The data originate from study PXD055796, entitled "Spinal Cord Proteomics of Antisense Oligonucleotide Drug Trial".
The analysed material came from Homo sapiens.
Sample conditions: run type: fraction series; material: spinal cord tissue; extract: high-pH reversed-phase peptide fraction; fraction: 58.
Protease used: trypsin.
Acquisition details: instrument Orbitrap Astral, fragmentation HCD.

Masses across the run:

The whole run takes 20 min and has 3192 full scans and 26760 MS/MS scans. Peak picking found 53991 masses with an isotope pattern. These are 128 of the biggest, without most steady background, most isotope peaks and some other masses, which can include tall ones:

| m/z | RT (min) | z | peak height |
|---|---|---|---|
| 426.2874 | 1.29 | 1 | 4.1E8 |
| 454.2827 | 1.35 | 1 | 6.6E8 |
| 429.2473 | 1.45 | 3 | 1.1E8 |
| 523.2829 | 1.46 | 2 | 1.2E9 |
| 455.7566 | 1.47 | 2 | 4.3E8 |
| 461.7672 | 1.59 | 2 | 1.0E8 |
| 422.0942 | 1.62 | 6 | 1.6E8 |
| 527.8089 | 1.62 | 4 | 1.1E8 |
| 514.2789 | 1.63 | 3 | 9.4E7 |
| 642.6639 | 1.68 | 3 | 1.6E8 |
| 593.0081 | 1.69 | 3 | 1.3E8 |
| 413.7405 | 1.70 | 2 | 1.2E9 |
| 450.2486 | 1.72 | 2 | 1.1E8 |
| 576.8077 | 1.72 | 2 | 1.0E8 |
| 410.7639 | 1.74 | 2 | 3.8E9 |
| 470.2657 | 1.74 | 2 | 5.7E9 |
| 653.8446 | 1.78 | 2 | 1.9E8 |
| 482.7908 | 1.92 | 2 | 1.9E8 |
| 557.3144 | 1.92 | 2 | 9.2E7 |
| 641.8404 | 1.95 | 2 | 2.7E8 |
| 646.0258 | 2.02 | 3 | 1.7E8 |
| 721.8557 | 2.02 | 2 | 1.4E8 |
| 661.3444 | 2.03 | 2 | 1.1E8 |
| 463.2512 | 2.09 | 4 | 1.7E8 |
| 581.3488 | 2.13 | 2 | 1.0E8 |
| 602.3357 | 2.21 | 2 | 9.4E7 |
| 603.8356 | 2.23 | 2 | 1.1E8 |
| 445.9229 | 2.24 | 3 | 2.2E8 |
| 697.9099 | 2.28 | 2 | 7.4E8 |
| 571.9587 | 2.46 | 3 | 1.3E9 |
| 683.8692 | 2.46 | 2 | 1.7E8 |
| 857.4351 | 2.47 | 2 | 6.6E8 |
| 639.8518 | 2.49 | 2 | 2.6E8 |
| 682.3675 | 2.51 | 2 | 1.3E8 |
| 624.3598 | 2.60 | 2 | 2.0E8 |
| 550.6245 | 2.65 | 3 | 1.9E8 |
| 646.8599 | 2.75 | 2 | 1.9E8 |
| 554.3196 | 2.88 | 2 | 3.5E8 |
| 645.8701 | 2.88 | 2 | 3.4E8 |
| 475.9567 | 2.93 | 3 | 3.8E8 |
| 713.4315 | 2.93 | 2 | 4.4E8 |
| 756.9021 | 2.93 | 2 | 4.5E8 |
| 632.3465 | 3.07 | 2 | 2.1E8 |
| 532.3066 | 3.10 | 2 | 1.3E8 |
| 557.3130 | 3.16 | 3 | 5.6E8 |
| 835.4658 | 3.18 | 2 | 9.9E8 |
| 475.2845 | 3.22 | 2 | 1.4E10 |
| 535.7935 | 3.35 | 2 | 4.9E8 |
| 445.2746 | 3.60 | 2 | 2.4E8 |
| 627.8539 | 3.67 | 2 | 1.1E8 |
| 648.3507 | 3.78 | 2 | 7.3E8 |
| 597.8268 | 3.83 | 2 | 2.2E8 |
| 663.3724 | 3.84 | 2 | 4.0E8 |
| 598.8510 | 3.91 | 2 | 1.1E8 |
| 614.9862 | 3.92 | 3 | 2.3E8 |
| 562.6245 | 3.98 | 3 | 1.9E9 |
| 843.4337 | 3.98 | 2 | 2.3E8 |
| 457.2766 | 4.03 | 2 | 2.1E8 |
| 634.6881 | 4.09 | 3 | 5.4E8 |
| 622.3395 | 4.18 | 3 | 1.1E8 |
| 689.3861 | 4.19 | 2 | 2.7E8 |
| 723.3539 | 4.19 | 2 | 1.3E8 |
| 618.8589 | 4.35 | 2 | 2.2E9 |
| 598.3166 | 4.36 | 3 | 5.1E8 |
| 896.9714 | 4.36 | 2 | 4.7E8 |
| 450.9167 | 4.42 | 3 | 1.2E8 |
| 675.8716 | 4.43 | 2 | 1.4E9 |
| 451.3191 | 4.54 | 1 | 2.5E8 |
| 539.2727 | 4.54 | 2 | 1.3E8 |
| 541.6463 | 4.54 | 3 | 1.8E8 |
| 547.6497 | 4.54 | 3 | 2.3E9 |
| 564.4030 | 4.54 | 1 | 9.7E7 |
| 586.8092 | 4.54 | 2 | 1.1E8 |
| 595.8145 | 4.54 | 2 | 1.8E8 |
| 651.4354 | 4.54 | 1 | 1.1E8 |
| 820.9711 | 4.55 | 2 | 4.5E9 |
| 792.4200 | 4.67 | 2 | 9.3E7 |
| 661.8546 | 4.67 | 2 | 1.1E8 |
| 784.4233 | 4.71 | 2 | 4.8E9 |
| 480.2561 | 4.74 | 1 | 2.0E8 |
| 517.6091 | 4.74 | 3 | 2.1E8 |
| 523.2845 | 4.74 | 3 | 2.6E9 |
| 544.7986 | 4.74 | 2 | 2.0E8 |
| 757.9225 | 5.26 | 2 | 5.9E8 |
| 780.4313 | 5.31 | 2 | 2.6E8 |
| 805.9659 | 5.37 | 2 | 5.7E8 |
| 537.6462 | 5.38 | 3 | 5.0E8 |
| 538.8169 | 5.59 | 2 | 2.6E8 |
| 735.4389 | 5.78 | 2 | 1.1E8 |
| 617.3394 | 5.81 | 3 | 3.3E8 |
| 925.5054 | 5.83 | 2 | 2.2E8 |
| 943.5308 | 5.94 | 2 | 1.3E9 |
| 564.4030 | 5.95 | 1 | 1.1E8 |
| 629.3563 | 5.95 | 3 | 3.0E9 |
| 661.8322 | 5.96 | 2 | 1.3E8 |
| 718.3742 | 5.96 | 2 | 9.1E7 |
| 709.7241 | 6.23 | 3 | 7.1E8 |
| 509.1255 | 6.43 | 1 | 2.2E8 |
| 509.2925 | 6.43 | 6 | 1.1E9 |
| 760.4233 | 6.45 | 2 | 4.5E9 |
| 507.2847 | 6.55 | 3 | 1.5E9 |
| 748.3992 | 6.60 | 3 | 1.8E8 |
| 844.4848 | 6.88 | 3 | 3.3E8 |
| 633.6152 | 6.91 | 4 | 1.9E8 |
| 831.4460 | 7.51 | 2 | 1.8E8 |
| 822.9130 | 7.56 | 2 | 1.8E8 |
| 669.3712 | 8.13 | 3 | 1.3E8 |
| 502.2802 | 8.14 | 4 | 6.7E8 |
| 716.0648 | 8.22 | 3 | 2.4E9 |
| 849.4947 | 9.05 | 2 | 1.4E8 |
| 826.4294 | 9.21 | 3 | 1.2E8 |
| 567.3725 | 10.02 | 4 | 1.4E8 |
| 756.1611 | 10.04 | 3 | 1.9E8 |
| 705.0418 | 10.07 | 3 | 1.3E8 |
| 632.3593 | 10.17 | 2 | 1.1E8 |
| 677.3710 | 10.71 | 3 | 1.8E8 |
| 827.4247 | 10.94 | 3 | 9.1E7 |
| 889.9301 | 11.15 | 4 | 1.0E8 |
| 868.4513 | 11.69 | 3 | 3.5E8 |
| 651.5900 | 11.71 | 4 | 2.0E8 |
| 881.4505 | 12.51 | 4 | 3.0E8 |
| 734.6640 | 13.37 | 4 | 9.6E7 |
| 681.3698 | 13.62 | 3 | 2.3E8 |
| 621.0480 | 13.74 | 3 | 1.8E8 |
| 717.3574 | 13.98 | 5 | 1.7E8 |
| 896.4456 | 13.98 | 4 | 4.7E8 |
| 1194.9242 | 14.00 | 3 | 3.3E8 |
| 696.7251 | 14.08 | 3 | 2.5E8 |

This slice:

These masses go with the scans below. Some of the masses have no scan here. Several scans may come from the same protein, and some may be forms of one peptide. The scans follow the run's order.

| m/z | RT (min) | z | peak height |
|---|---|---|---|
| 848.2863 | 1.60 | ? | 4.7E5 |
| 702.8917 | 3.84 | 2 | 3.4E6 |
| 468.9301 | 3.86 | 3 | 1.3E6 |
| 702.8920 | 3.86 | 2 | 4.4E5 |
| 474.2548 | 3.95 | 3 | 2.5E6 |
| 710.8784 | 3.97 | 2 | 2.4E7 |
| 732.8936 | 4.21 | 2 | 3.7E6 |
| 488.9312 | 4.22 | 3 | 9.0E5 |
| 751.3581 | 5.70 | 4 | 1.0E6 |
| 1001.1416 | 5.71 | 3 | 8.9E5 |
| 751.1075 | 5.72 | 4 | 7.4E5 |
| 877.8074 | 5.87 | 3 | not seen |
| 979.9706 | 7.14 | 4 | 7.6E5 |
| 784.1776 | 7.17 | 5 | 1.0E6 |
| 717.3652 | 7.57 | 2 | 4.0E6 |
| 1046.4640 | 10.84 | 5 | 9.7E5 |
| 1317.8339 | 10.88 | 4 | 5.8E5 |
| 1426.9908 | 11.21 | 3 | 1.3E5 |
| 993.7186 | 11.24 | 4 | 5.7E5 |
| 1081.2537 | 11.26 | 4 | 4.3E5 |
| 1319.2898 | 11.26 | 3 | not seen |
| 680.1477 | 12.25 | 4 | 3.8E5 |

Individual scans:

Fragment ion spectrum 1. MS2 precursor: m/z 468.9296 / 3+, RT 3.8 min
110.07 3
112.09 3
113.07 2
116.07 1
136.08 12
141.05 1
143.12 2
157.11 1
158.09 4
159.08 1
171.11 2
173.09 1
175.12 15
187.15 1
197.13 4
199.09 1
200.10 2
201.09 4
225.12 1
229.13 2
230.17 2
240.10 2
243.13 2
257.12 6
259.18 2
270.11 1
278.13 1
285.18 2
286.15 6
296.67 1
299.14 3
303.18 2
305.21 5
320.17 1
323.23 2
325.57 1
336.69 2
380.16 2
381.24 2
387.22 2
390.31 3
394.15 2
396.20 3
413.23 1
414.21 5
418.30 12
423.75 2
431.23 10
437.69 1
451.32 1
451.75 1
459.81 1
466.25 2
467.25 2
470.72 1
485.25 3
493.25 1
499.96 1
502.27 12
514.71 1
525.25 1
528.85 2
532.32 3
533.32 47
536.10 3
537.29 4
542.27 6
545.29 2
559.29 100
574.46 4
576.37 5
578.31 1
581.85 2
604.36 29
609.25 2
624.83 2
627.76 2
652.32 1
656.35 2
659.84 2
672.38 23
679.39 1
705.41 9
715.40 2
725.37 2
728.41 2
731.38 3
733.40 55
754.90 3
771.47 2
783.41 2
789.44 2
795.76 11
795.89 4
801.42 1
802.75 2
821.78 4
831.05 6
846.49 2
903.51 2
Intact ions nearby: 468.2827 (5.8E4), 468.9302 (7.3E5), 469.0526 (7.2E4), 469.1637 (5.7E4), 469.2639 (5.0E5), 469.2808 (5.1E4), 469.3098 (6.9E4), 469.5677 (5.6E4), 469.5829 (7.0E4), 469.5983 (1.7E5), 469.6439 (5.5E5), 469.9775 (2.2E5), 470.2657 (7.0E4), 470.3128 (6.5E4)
Match: [TMTpro]-LDAELGAQQR - almost certain
Labelled peaks: 559.29 y(5); 733.40 b(4); 533.32 b(2); 604.36 b(3); 672.38 y(6); 175.12 y(1); 418.30 b(1); 502.27 y(4); 431.23 y(3); 705.41 a(4); 257.12 internal QQ; 286.15 y(2)-NH3; 542.27 y(5)-NH3; 576.37 a(3); 414.21 y(3)-NH3; 305.21 whole tag; 201.09 internal AE; 158.09 y(1)-NH3; 112.09 imm. R-NH3; 485.25 y(4)-NH3; 715.40 b(4)-H2O; 783.41 y(7)-H2O; 200.10 internal AQ; 171.11 internal LG; 143.12 internal LG-CO; 336.69 y(6)(2+); 303.18 y(2); 903.51 b(6); 846.49 b(5); 173.09 internal AE-CO; 801.42 y(7); 413.23 y(3)-H2O; 157.11 y(1)-H2O

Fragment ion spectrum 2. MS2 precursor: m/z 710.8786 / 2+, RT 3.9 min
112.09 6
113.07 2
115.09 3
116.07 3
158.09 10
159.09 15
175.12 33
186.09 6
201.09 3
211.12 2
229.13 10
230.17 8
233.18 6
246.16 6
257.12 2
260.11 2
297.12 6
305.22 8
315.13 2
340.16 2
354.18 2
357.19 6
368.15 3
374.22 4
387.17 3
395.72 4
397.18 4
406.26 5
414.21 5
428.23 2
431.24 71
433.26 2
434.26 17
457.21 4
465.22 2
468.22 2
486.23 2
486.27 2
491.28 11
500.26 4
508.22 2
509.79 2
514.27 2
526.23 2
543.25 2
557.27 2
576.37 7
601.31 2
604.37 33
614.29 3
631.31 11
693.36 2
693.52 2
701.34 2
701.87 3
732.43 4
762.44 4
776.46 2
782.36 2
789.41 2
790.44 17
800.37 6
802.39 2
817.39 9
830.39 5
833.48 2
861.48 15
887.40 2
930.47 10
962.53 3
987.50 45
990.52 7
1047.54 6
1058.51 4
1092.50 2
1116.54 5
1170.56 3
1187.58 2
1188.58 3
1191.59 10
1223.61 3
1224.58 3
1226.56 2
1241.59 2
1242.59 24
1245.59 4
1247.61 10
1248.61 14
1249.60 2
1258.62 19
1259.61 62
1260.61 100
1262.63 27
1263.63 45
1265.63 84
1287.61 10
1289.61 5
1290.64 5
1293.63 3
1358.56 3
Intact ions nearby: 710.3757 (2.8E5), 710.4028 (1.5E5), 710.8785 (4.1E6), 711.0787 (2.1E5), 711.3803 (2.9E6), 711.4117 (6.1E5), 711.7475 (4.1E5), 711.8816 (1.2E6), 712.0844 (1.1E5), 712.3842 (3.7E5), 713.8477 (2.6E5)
Match: [TMTpro]-EGLWAEGQAR - almost certain
Labelled peaks: 431.24 y(4); 987.50 y(9); 175.12 y(1); 604.37 b(3); 434.26 b(1); 790.44 b(4); 159.09 imm. W; 861.48 b(5); 491.28 b(2); 631.31 y(6); 229.13 y(2)-NH3; 930.47 y(8); 158.09 y(1)-NH3; 817.39 y(7); 305.22 whole tag; 576.37 a(3); 990.52 b(6); 246.16 y(2); 1047.54 b(7); 800.37 y(7)-NH3; 112.09 imm. R-NH3; 297.12 internal EGQ-H2O; 357.19 y(3)-NH3; 406.26 a(1); 414.21 y(4)-NH3; 374.22 y(3); 762.44 a(4); 387.17 internal WAE; 701.87 precursor-H2O(2+); 614.29 y(6)-NH3; 962.53 a(6); 543.25 y(5)-NH3; 257.12 internal GQA; 833.48 a(5); 315.13 internal EGQ; 428.23 internal GLWA

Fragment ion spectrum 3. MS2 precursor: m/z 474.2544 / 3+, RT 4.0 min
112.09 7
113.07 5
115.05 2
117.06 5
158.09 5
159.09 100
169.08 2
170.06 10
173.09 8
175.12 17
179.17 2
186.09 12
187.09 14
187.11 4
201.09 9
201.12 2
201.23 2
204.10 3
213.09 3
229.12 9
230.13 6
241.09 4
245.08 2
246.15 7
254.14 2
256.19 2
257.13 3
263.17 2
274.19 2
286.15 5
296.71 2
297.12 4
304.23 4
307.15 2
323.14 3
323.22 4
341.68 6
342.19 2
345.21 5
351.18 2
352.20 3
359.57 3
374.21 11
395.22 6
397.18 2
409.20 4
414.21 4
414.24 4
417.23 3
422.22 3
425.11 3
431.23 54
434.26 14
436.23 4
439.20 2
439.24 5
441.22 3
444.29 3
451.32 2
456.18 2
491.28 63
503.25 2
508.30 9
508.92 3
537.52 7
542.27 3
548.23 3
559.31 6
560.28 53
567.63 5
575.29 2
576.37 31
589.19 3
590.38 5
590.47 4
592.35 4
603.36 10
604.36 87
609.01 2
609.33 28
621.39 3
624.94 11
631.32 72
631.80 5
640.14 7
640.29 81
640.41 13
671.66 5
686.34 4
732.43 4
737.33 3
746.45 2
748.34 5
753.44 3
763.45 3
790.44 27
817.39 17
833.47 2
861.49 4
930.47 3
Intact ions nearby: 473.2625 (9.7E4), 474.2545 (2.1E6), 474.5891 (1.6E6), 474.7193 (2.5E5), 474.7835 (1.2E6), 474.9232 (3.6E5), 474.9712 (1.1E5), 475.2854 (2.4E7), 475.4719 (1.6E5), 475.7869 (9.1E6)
The same neutral mass as scan 2, at another charge and at about the same time. Recurring here: scan 2's b(5), y(1), y(2), y(3), y(4), y(6), y(7) and y(8).
Match: [TMTpro]-EGLWAEGQAR - almost certain
Labelled peaks: 159.09 imm. W; 604.36 b(3); 631.32 y(6); 491.28 b(2); 431.23 y(4); 560.28 y(5); 576.37 a(3); 790.44 b(4); 817.39 y(7); 175.12 y(1); 434.26 b(1); 186.09 internal GQ; 374.21 y(3); 201.09 internal AE; 173.09 internal AE-CO; 112.09 imm. R-NH3; 246.15 y(2); 158.09 y(1)-NH3; 409.20 y(7)(2+); 861.49 b(5); 414.21 y(4)-NH3; 542.27 y(5)-H2O; 930.47 y(8); 307.15 y(6)-H2O(2+)

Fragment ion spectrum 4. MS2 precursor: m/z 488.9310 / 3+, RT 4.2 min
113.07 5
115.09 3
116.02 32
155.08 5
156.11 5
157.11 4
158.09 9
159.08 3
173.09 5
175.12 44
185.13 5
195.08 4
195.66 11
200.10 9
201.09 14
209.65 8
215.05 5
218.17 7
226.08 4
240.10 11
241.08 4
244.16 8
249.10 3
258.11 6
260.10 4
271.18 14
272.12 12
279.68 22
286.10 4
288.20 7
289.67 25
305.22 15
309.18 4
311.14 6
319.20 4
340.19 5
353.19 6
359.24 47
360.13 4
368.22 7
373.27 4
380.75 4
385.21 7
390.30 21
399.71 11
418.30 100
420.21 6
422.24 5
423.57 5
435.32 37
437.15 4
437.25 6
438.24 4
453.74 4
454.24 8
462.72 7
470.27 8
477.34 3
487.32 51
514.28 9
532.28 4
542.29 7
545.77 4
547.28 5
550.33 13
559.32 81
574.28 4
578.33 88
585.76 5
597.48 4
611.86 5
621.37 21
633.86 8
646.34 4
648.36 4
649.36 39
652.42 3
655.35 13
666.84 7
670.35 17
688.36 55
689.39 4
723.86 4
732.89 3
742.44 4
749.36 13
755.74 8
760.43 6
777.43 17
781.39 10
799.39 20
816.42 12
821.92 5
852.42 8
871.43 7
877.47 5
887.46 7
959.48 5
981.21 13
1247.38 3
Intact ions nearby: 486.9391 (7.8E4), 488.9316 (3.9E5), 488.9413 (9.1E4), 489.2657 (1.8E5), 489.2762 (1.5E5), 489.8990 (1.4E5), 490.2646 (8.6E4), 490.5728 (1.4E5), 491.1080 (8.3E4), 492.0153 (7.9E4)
Match: [TMTpro]-LC[Carbamidomethyl]AQEAEALR - almost certain
Labelled peaks: 418.30 b(1); 578.33 b(2); 559.32 y(5); 688.36 y(6); 359.24 y(3); 175.12 y(1); 649.36 b(3); 621.37 a(3); 390.30 a(1); 799.39 y(7)-NH3; 777.43 b(4); 670.35 y(6)-H2O; 305.22 whole tag; 271.18 y(2)-NH3; 201.09 internal EA; 550.33 a(2); 816.42 y(7); 272.12 internal AEA; 399.71 y(7)-H2O(2+); 240.10 internal QE-H2O; 200.10 internal AQ; 158.09 y(1)-NH3; 470.27 y(4)-H2O; 887.46 y(8); 288.20 y(2); 385.21 internal AEAL; 542.29 y(5)-NH3; 258.11 internal QE; 185.13 internal AL; 959.48 b(6)-H2O; 173.09 internal EA-CO; 157.11 y(1)-H2O; 360.13 internal C[Carbamidomethyl]AQ; 732.89 precursor(2+)

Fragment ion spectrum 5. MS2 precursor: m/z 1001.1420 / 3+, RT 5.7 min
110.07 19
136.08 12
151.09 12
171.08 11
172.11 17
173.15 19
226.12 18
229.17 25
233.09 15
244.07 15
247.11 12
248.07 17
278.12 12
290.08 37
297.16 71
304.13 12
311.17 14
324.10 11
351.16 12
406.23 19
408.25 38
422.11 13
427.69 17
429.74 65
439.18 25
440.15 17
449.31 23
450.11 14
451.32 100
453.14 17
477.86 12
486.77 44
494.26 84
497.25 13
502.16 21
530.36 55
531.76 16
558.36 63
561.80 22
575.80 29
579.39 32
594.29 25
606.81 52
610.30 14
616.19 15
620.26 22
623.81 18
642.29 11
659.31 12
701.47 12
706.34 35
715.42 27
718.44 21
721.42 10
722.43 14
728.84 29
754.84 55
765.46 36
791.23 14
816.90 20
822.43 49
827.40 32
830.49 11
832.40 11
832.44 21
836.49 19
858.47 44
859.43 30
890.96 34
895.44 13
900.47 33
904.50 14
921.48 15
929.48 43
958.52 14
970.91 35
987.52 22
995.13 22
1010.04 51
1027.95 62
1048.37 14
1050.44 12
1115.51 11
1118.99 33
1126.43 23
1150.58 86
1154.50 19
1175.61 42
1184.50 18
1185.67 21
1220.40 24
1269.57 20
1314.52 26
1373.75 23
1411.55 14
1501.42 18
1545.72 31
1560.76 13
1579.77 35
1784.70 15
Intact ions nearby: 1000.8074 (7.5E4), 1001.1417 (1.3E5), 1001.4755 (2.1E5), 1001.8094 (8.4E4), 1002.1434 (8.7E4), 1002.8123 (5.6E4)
Match: [TMTpro]-GPVYHEYC[Carbamidomethyl]EC[Carbamidomethyl]PEDPQAWQK[TMTpro] - almost certain
Labelled peaks: 451.32 y(1); 1150.58 b(7); 494.26 b(6)(2+); 297.16 internal PQA; 429.74 b(5)(2+); 558.36 b(3); 530.36 a(3); 858.47 b(5); 765.46 y(3); 970.91 b(13)(2+); 1118.99 b(16)(2+); 1545.72 y(10)-NH3; 575.80 b(7)(2+); 439.18 internal PEDP; 995.13 precursor-H2O(3+); 987.52 b(6); 502.16 internal C[Carbamidomethyl]PED; 110.07 imm. H; 836.49 y(4); 453.14 internal EYC[Carbamidomethyl]; 450.11 internal C[Carbamidomethyl]EC[Carbamidomethyl]; 497.25 internal PVYH; 136.08 imm. Y; 830.49 a(5); 721.42 b(4)

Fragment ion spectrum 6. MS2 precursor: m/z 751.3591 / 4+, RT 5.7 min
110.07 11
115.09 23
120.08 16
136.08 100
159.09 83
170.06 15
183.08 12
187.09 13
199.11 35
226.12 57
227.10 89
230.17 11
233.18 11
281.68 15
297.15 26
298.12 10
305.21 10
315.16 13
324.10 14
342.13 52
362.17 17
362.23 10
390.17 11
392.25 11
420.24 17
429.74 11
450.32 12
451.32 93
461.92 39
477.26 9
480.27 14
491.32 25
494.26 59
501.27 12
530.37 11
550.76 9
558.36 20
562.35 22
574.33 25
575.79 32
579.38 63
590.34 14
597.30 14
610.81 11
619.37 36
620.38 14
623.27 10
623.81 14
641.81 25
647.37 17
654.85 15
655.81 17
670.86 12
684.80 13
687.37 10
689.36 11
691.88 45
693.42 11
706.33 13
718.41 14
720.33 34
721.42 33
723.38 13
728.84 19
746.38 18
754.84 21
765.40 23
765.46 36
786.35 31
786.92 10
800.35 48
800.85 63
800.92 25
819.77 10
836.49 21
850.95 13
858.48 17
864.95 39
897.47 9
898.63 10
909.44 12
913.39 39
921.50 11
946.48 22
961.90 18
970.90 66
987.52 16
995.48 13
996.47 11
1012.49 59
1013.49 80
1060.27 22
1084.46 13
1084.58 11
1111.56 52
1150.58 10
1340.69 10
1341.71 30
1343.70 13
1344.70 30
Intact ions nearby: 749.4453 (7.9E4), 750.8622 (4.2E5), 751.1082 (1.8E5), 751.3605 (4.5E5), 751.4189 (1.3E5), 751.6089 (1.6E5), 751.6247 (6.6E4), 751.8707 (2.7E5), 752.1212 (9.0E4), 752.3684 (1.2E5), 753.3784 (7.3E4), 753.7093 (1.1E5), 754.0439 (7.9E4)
Match: [TMTpro]-GPVYHEYC[Carbamidomethyl]EC[Carbamidomethyl]PEDPQAWQK[TMTpro] at M+1 - almost certain
Labelled peaks: 136.08 imm. Y; 451.32 y(1); 159.09 imm. W; 970.90 b(13)(2+); 579.38 y(2); 800.85 b(10)(2+) iso1; 494.26 b(6)(2+); 342.13 internal PED; 800.35 b(10)(2+); 913.39 b(12)(2+); 765.46 y(3); 720.33 b(9)(2+); 721.42 b(4); 575.79 b(7)(2+); 297.15 internal PQA; 562.35 y(2)-NH3; 836.49 y(4); 558.36 b(3); 961.90 b(13)-H2O(2+); 655.81 b(8)(2+); 858.48 b(5); 987.52 b(6); 281.68 y(2)-NH3(2+); 110.07 imm. H; 429.74 b(5)(2+); 693.42 a(4); 362.23 b(1); 1150.58 b(7); 305.21 whole tag

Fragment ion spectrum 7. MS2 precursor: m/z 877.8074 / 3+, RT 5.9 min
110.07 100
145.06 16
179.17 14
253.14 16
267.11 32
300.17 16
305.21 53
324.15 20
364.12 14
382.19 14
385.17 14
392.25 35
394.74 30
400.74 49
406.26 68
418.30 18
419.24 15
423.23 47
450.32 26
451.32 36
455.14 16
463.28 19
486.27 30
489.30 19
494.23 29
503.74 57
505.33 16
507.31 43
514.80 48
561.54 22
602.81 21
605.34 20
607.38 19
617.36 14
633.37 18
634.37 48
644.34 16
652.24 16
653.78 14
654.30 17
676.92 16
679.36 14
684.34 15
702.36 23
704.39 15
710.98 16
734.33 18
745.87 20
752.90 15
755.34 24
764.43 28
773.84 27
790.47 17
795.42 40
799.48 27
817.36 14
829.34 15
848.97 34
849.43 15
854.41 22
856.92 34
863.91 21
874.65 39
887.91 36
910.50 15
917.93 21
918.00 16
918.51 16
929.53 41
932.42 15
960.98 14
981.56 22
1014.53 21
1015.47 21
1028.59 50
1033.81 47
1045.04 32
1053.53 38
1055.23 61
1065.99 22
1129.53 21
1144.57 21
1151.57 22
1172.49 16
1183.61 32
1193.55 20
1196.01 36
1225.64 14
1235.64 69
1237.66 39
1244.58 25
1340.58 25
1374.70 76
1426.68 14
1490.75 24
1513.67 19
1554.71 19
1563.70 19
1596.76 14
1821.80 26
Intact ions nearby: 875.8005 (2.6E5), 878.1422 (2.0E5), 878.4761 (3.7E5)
Match: [TMTpro]-TTPPVEVLHENESGGSEIK[TMTpro] - almost certain
Labelled peaks: 110.07 imm. H; 406.26 b(1); 305.21 whole tag; 1028.59 b(7); 507.31 b(2); 929.53 b(6); 451.32 y(1); 1490.75 y(11); 981.56 y(7); 1014.53 y(16)(2+); 745.87 y(11)(2+); 489.30 b(2)-H2O; 704.39 b(10)(2+); 752.90 b(11)-NH3(2+); 960.98 b(16)-H2O(2+)

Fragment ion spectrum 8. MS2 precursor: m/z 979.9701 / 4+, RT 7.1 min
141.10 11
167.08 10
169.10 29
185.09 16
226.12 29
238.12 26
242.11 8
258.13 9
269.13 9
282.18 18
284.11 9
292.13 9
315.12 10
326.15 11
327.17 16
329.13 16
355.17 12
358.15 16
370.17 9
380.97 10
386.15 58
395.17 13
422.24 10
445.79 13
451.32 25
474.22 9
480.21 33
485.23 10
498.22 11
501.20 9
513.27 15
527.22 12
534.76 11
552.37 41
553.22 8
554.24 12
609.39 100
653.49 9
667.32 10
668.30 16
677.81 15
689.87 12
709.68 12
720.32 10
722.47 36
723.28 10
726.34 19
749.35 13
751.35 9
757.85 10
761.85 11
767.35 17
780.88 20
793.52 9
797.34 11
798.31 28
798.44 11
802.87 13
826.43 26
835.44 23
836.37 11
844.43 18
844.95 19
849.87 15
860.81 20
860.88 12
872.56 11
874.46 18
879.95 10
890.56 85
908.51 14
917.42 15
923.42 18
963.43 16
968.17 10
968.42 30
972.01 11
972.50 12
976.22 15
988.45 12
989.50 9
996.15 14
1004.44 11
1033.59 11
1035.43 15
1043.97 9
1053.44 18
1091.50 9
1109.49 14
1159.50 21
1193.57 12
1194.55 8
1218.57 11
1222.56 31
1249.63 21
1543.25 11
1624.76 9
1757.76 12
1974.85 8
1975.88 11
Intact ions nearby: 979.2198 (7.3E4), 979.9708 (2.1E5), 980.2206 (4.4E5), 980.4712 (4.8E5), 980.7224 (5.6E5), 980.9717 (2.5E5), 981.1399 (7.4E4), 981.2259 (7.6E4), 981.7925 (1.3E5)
Match: [Acetyl]-AEPSAATQSHSISSSSFGAEPSAPGGGGSPGAC[Carbamidomethyl]PALGTK[TMTpro] - highly likely
Labelled peaks: 609.39 y(3); 890.56 y(6); 386.15 internal PGAC[Carbamidomethyl]; 552.37 y(2); 722.47 y(4); 480.21 b(5)-H2O; 1222.56 b(12); 226.12 internal APG; 451.32 y(1); 835.44 y(16)-H2O(2+); 923.42 b(19)(2+); 282.18 internal PAL; 844.43 y(16)(2+); 327.17 internal PSAA; 329.13 internal AC[Carbamidomethyl]P; 1109.49 b(11); 445.79 y(6)(2+); 554.24 internal PGAC[Carbamidomethyl]PA; 1757.76 b(18)-NH3; 1033.59 y(7)-NH3; 872.56 y(6)-H2O; 326.15 internal PGGGG; 972.01 y(19)(2+); 498.22 b(5); 1004.44 b(10)-H2O; 879.95 y(17)(2+); 292.13 internal SFG; 269.13 internal PGGG; 793.52 y(5); 1974.85 b(20); 242.11 internal GSP

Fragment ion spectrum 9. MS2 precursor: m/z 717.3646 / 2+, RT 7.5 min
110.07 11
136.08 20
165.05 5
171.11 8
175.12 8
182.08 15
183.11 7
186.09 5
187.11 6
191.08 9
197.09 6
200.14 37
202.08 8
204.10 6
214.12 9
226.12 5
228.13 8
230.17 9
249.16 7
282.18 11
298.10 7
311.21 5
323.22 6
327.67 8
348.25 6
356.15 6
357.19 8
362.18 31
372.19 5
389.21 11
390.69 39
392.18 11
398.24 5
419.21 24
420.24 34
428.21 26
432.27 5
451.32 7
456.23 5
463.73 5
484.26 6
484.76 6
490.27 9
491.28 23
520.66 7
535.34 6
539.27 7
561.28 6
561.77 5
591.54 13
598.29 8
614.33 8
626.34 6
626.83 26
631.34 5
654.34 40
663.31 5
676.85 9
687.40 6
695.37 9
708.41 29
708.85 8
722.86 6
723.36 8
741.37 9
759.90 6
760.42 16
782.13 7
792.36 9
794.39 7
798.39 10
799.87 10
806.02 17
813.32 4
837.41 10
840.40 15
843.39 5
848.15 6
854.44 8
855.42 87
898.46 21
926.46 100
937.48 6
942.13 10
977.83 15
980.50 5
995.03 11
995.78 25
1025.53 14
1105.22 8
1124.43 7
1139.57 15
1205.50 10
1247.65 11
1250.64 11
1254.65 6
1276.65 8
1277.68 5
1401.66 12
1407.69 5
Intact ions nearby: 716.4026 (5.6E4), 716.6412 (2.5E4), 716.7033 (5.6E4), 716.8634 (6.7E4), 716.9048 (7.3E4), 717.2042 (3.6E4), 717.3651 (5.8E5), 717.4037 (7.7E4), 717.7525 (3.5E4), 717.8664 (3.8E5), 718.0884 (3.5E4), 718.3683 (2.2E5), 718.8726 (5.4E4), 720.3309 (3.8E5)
Match: [TMTpro]-DAYSGGAVNLY - almost certain
Labelled peaks: 926.46 b(7); 855.42 b(6); 654.34 b(3); 420.24 b(1); 491.28 b(2); 898.46 a(7); 136.08 imm. Y; 1139.57 b(9); 182.08 y(1); 1025.53 b(8); 392.18 y(3)-NH3; 837.41 b(6)-H2O; 798.39 b(5); 741.37 b(4); 708.85 precursor-NH3(2+); 723.36 b(4)-H2O; 228.13 internal GAV; 626.34 a(3); 186.09 internal GGA; 398.24 internal AVNL

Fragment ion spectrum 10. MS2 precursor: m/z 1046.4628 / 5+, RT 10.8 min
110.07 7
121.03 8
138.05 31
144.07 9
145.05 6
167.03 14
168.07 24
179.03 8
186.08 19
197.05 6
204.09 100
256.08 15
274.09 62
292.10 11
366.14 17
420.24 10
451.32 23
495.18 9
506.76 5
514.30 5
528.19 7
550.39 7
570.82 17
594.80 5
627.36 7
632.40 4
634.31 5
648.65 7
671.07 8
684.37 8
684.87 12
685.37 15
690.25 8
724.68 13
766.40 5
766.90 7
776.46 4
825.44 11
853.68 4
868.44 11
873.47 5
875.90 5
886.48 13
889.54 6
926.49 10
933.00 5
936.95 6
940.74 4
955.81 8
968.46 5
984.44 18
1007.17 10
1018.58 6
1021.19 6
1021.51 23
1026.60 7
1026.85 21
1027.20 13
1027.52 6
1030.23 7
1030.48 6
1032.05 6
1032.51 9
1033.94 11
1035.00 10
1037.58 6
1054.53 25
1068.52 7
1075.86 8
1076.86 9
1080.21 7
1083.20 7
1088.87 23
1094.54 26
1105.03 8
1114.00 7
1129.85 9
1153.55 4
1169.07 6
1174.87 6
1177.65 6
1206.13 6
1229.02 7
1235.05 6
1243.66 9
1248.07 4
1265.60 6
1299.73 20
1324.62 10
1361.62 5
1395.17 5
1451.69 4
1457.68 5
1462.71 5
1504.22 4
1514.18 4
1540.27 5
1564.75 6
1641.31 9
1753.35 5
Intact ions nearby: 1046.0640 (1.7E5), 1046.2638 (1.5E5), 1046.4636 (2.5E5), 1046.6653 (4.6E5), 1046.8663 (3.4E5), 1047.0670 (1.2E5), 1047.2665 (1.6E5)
Match: [TMTpro]-DGSIVIHNLDYSDNGTFTC[Carbamidomethyl]DVK[TMTpro] carrying about 2150 Da of N-glycan of unsettled composition - highly likely
Labelled peaks: 204.09 oxonium HexNAc; 138.05 oxonium HexNAc fragment; 1094.54 Y1(3+); 168.07 oxonium HexNAc-2H2O; 451.32 y(1); 1026.85 Y0(3+); 186.08 oxonium HexNAc-H2O; 366.14 oxonium HexHexNAc; 570.82 b(8)(2+); 685.37 b(10)(2+) iso1; 684.87 b(10)(2+); 825.44 y(4); 420.24 b(1); 926.49 y(5); 144.07 oxonium HexNAc fragment; 1641.31 Y1(2+); 1068.52 b(17)-NH3(2+); 1026.60 b(7); 627.36 b(9)(2+); 528.19 oxonium Hex2HexNAc; 766.90 b(11)(2+) iso1; 550.39 y(2); 110.07 imm. H; 889.54 b(6); 766.40 b(11)(2+); 776.46 b(5)

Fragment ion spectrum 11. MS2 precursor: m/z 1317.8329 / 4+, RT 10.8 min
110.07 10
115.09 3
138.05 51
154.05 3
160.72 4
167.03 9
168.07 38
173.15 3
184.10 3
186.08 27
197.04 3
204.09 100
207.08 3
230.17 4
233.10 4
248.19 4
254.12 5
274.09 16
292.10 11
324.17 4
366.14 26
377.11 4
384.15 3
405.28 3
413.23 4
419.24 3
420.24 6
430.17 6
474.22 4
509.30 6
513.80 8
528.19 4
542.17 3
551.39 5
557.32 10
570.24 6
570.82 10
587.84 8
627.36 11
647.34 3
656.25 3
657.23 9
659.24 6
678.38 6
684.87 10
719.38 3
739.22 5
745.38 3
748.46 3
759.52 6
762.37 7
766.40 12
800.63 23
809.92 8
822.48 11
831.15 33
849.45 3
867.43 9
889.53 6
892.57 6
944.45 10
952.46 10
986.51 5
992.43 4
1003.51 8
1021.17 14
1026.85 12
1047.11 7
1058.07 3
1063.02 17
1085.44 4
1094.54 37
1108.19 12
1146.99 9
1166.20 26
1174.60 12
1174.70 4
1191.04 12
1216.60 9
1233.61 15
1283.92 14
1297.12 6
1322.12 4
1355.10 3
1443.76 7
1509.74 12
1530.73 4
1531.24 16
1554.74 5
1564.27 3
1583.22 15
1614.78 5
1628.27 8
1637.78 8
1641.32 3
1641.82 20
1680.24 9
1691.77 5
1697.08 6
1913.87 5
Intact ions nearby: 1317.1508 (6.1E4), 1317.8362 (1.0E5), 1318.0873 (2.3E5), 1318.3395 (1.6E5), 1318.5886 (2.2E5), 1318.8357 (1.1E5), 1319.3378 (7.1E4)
Match: [TMTpro]-DGSIVIHNLDYSDNGTFTC[Carbamidomethyl]DVK[TMTpro] with an N-glycan of about 2190 Da, composition not settled - highly likely
Labelled peaks: 204.09 oxonium HexNAc; 138.05 oxonium HexNAc fragment; 168.07 oxonium HexNAc-2H2O; 1094.54 Y1(3+); 186.08 oxonium HexNAc-H2O; 366.14 oxonium HexHexNAc; 274.09 oxonium NeuAc-H2O; 766.40 b(11)(2+); 1026.85 Y0(3+); 1174.60 y(7); 627.36 b(9)(2+); 292.10 oxonium NeuAc; 110.07 imm. H; 684.87 b(10)(2+); 944.45 b(15)-NH3(2+); 570.82 b(8)(2+); 657.23 oxonium HexHexNAcNeuAc; 867.43 b(13)(2+); 513.80 b(7)(2+); 809.92 b(12)(2+); 420.24 b(1); 889.53 b(6); 528.19 oxonium Hex2HexNAc; 1641.32 Y1(2+)

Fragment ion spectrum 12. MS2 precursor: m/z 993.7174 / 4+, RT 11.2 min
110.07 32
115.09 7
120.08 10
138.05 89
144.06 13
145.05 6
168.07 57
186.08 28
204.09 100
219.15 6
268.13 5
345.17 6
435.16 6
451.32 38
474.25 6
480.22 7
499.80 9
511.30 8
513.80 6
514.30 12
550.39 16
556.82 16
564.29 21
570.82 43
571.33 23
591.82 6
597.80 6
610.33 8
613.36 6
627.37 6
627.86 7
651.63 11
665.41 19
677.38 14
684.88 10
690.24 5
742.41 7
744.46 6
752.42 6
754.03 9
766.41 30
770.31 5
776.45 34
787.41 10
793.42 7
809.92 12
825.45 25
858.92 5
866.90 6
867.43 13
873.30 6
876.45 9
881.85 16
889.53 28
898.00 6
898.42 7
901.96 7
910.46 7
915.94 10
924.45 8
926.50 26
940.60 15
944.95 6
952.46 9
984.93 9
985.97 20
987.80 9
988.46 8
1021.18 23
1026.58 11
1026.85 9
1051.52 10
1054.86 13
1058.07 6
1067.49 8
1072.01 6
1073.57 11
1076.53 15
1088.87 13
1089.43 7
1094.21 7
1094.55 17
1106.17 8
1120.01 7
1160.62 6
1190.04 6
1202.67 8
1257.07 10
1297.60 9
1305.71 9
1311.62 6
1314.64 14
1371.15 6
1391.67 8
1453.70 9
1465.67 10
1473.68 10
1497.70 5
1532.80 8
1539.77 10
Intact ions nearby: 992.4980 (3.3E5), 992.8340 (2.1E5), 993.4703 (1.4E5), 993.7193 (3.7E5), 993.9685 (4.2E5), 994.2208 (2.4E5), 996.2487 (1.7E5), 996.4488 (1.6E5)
Match: [TMTpro]-DGSIVIHNLDYSDN[Glycan:HexNAc2Hex3]GTFTC[Carbamidomethyl]DVK[TMTpro] at M+1 - highly likely
Labelled peaks: 204.09 oxonium HexNAc; 138.05 oxonium HexNAc fragment; 168.07 oxonium HexNAc-2H2O; 570.82 b(8)(2+); 451.32 y(1); 776.45 b(5); 110.07 imm. H; 766.41 b(11)(2+); 889.53 b(6); 186.08 oxonium HexNAc-H2O; 926.50 y(5); 825.45 y(4); 564.29 b(3); 665.41 y(3); 1094.55 Y1(3+); 550.39 y(2); 1314.64 b(21)(2+); 677.38 b(4); 867.43 b(13)(2+); 144.06 oxonium HexNAc fragment; 514.30 b(7)(2+) iso1; 809.92 b(12)(2+); 1073.57 y(6); 1026.58 b(7); 915.94 b(14)-NH3(2+); 120.08 imm. F; 1539.77 Y0(2+); 684.88 b(10)(2+); 1026.85 Y0(3+); 924.45 b(14)(2+); 480.22 internal HNLD; 513.80 b(7)(2+); 627.37 b(9)(2+); 858.92 b(13)-NH3(2+)

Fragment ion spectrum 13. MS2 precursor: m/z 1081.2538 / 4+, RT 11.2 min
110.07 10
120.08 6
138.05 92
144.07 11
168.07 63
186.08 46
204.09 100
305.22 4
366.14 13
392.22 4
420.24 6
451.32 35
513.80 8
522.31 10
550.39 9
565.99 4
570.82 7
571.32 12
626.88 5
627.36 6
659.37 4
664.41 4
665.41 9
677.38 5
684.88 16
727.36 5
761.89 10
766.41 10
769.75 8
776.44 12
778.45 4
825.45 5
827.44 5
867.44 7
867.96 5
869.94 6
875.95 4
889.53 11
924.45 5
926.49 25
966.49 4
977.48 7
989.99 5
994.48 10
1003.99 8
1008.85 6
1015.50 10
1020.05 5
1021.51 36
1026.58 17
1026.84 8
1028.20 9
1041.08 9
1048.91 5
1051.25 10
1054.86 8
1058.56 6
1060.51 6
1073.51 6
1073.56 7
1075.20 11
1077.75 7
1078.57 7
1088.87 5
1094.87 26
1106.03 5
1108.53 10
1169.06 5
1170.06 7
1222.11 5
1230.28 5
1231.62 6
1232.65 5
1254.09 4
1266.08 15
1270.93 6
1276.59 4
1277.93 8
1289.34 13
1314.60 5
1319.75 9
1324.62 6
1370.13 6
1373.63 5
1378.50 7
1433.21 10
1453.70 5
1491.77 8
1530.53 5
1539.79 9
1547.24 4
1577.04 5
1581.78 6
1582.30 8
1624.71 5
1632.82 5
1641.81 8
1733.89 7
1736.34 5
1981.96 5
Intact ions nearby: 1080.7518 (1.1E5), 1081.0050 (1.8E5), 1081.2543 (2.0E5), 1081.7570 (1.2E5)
Match: unknown

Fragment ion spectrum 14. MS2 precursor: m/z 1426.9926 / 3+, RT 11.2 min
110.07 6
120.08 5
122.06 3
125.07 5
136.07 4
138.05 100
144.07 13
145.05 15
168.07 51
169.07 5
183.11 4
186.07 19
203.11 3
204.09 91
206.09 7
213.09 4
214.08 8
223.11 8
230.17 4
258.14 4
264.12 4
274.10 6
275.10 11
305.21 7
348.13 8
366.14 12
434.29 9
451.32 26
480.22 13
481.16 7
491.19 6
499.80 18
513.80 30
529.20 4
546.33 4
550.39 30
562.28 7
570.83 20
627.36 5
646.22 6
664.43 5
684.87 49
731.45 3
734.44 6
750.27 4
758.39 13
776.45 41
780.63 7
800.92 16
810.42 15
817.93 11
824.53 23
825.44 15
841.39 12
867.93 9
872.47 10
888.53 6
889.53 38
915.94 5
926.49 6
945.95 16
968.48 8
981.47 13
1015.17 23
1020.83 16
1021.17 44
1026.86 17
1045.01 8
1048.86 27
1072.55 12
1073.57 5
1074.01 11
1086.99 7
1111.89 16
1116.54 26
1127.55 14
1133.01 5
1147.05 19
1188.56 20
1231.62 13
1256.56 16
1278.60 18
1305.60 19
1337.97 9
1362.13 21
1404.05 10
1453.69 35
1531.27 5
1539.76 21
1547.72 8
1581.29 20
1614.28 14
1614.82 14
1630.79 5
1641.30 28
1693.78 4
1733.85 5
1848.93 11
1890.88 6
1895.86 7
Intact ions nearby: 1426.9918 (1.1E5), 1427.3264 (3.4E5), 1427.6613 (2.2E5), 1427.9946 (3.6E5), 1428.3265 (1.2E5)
Match: [TMTpro]-DGSIVIHNLDYSDNGTFTC[Carbamidomethyl]DVK[TMTpro] carrying about 1200 Da of N-glycan of unsettled composition - highly likely
Labelled peaks: 138.05 oxonium HexNAc fragment; 204.09 oxonium HexNAc; 168.07 oxonium HexNAc-2H2O; 684.87 b(10)(2+); 776.45 b(5); 889.53 b(6); 513.80 b(7)(2+); 550.39 y(2); 1641.30 Y1(2+); 451.32 y(1); 1539.76 Y0(2+); 1305.60 b(21)-H2O(2+); 186.07 oxonium HexNAc-H2O; 1026.86 Y0(3+); 800.92 b(12)-H2O(2+); 1256.56 b(20)-NH3(2+); 825.44 y(4); 1127.55 b(18)(2+); 144.07 oxonium HexNAc fragment; 1231.62 y(8); 480.22 internal HNLD; 366.14 oxonium HexHexNAc; 434.29 y(1)-NH3; 1547.72 y(11); 1086.99 y(16)-NH3(2+); 305.21 whole tag; 481.16 internal DYSD; 110.07 imm. H; 926.49 y(5); 1073.57 y(6); 1733.85 b(13); 915.94 b(14)-NH3(2+); 120.08 imm. F; 627.36 b(9)(2+); 1693.78 y(12)-NH3; 136.07 imm. Y; 258.14 internal GSI

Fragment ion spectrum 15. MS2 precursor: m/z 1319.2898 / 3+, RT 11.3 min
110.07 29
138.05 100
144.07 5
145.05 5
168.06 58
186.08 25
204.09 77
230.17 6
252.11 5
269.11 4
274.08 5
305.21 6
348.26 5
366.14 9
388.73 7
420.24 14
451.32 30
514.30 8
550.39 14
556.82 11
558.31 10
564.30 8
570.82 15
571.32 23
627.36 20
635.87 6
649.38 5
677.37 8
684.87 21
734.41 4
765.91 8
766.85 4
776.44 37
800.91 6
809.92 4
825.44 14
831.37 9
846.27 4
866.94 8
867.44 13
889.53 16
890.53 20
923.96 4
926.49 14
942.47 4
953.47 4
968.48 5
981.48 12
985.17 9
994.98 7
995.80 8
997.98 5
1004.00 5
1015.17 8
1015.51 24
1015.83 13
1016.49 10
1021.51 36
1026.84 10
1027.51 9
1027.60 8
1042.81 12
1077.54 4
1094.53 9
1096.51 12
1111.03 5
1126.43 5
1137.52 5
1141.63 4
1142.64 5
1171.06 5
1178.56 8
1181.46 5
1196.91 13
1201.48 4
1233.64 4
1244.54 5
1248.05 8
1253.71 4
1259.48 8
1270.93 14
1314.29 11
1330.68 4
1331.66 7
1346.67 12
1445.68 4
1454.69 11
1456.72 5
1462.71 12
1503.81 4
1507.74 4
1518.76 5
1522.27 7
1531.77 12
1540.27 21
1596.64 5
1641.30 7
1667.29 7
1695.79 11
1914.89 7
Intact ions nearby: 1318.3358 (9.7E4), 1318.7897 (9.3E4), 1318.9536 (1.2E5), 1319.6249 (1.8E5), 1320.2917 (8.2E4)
Match: [TMTpro]-DGSIVIHNLDYSDNGTFTC[Carbamidomethyl]DVK[TMTpro] carrying about 876 Da of N-glycan of unsettled composition, taking the precursor as the M+1 isotope peak - highly likely
Labelled peaks: 138.05 oxonium HexNAc fragment; 204.09 oxonium HexNAc; 168.06 oxonium HexNAc-2H2O; 776.44 b(5); 451.32 y(1); 110.07 imm. H; 186.08 oxonium HexNAc-H2O; 684.87 b(10)(2+); 627.36 b(9)(2+); 889.53 b(6); 570.82 b(8)(2+); 926.49 y(5); 825.44 y(4); 420.24 b(1); 550.39 y(2); 867.44 b(13)(2+); 1026.84 Y0(3+); 1094.53 Y1(3+); 366.14 oxonium HexHexNAc; 564.30 b(3); 677.37 b(4); 994.98 b(16)-NH3(2+); 1641.30 Y1(2+); 800.91 b(12)-H2O(2+); 305.21 whole tag; 649.38 a(4); 144.07 oxonium HexNAc fragment; 252.11 internal HN; 1253.71 b(9); 809.92 b(12)(2+)

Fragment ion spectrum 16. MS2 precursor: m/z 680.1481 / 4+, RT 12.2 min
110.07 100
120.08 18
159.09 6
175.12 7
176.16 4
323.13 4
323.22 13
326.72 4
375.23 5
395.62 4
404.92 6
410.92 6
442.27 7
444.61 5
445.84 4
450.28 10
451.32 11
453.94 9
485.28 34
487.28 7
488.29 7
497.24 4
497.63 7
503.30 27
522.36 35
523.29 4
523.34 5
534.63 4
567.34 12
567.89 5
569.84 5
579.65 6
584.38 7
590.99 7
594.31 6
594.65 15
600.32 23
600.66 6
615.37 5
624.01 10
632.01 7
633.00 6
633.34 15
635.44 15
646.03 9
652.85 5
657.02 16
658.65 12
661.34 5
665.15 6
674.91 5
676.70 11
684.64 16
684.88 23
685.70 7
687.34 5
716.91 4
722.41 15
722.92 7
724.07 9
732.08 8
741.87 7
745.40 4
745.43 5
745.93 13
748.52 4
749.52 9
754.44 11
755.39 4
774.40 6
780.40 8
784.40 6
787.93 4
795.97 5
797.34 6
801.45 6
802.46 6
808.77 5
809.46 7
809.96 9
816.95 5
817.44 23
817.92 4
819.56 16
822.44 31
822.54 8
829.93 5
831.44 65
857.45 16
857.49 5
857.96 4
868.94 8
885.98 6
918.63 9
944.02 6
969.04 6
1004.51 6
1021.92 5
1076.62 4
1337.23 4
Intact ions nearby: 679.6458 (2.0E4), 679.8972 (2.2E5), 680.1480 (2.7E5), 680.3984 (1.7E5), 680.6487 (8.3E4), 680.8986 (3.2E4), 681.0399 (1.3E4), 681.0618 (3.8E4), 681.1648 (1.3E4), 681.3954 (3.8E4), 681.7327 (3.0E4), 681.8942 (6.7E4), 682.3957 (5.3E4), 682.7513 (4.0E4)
Match: no reliable match

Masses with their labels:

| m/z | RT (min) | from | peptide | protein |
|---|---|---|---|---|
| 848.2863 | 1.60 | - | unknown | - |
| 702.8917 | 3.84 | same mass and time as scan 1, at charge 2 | [TMTpro]-LDAELGAQQR | SYNM |
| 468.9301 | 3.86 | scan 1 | [TMTpro]-LDAELGAQQR | SYNM |
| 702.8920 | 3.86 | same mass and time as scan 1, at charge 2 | [TMTpro]-LDAELGAQQR | SYNM |
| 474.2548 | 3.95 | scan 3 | [TMTpro]-EGLWAEGQAR | SYNM |
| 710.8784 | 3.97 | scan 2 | [TMTpro]-EGLWAEGQAR | SYNM |
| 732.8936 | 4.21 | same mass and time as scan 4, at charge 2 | [TMTpro]-LC[Carbamidomethyl]AQEAEALR | SYNM |
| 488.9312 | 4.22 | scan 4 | [TMTpro]-LC[Carbamidomethyl]AQEAEALR | SYNM |
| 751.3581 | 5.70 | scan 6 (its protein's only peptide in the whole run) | [TMTpro]-GPVYHEYC[Carbamidomethyl]EC[Carbamidomethyl]PEDPQAWQK[TMTpro] at M+1 | POGLUT3 (rests on one peptide) |
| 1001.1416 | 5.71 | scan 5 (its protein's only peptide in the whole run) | [TMTpro]-GPVYHEYC[Carbamidomethyl]EC[Carbamidomethyl]PEDPQAWQK[TMTpro] | POGLUT3 (rests on one peptide) |
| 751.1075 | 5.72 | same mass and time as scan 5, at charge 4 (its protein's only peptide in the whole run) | [TMTpro]-GPVYHEYC[Carbamidomethyl]EC[Carbamidomethyl]PEDPQAWQK[TMTpro] | POGLUT3 (rests on one peptide) |
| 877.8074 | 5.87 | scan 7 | [TMTpro]-TTPPVEVLHENESGGSEIK[TMTpro] | RTN3 |
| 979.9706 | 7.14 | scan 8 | [Acetyl]-AEPSAATQSHSISSSSFGAEPSAPGGGGSPGAC[Carbamidomethyl]PALGTK[TMTpro] | RTN3 |
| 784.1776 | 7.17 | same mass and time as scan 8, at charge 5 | [Acetyl]-AEPSAATQSHSISSSSFGAEPSAPGGGGSPGAC[Carbamidomethyl]PALGTK[TMTpro] | RTN3 |
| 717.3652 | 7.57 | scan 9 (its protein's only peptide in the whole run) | [TMTpro]-DAYSGGAVNLY | PSMB5 (rests on one peptide) |
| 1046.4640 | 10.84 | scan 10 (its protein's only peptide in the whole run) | [TMTpro]-DGSIVIHNLDYSDNGTFTC[Carbamidomethyl]DVK[TMTpro], glycosylated (about 2150 Da of glycan, composition uncertain) | MPZ (rests on one peptide) |
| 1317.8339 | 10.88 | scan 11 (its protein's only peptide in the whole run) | [TMTpro]-DGSIVIHNLDYSDNGTFTC[Carbamidomethyl]DVK[TMTpro], glycosylated (about 2190 Da of glycan, composition uncertain) | MPZ (rests on one peptide) |
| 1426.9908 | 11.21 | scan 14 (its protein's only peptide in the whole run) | [TMTpro]-DGSIVIHNLDYSDNGTFTC[Carbamidomethyl]DVK[TMTpro] carrying about 1200 Da of N-glycan of unsettled composition | MPZ (rests on one peptide) |
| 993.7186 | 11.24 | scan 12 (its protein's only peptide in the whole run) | [TMTpro]-DGSIVIHNLDYSDN[Glycan:HexNAc2Hex3]GTFTC[Carbamidomethyl]DVK[TMTpro] at M+1 | MPZ (rests on one peptide) |
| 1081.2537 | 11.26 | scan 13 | unknown | - |
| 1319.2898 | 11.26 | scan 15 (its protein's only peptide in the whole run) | [TMTpro]-DGSIVIHNLDYSDNGTFTC[Carbamidomethyl]DVK[TMTpro] plus an N-glycan near 876 Da; its composition is open, taking the precursor as the M+1 isotope peak | MPZ (rests on one peptide) |
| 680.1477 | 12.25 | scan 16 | unknown | - |

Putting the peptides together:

- Scans 1, 2, 3 and 4: 3 peptides of Synemin (SYNM, O15061). These scans cover residues 50-59, 109-118 and 229-238 of its 1565 residues.
- Scans 7 and 8: 2 peptides of Reticulon-3 (RTN3, O95197). These scans cover residues 2-40 and 686-704 of its 1032 residues.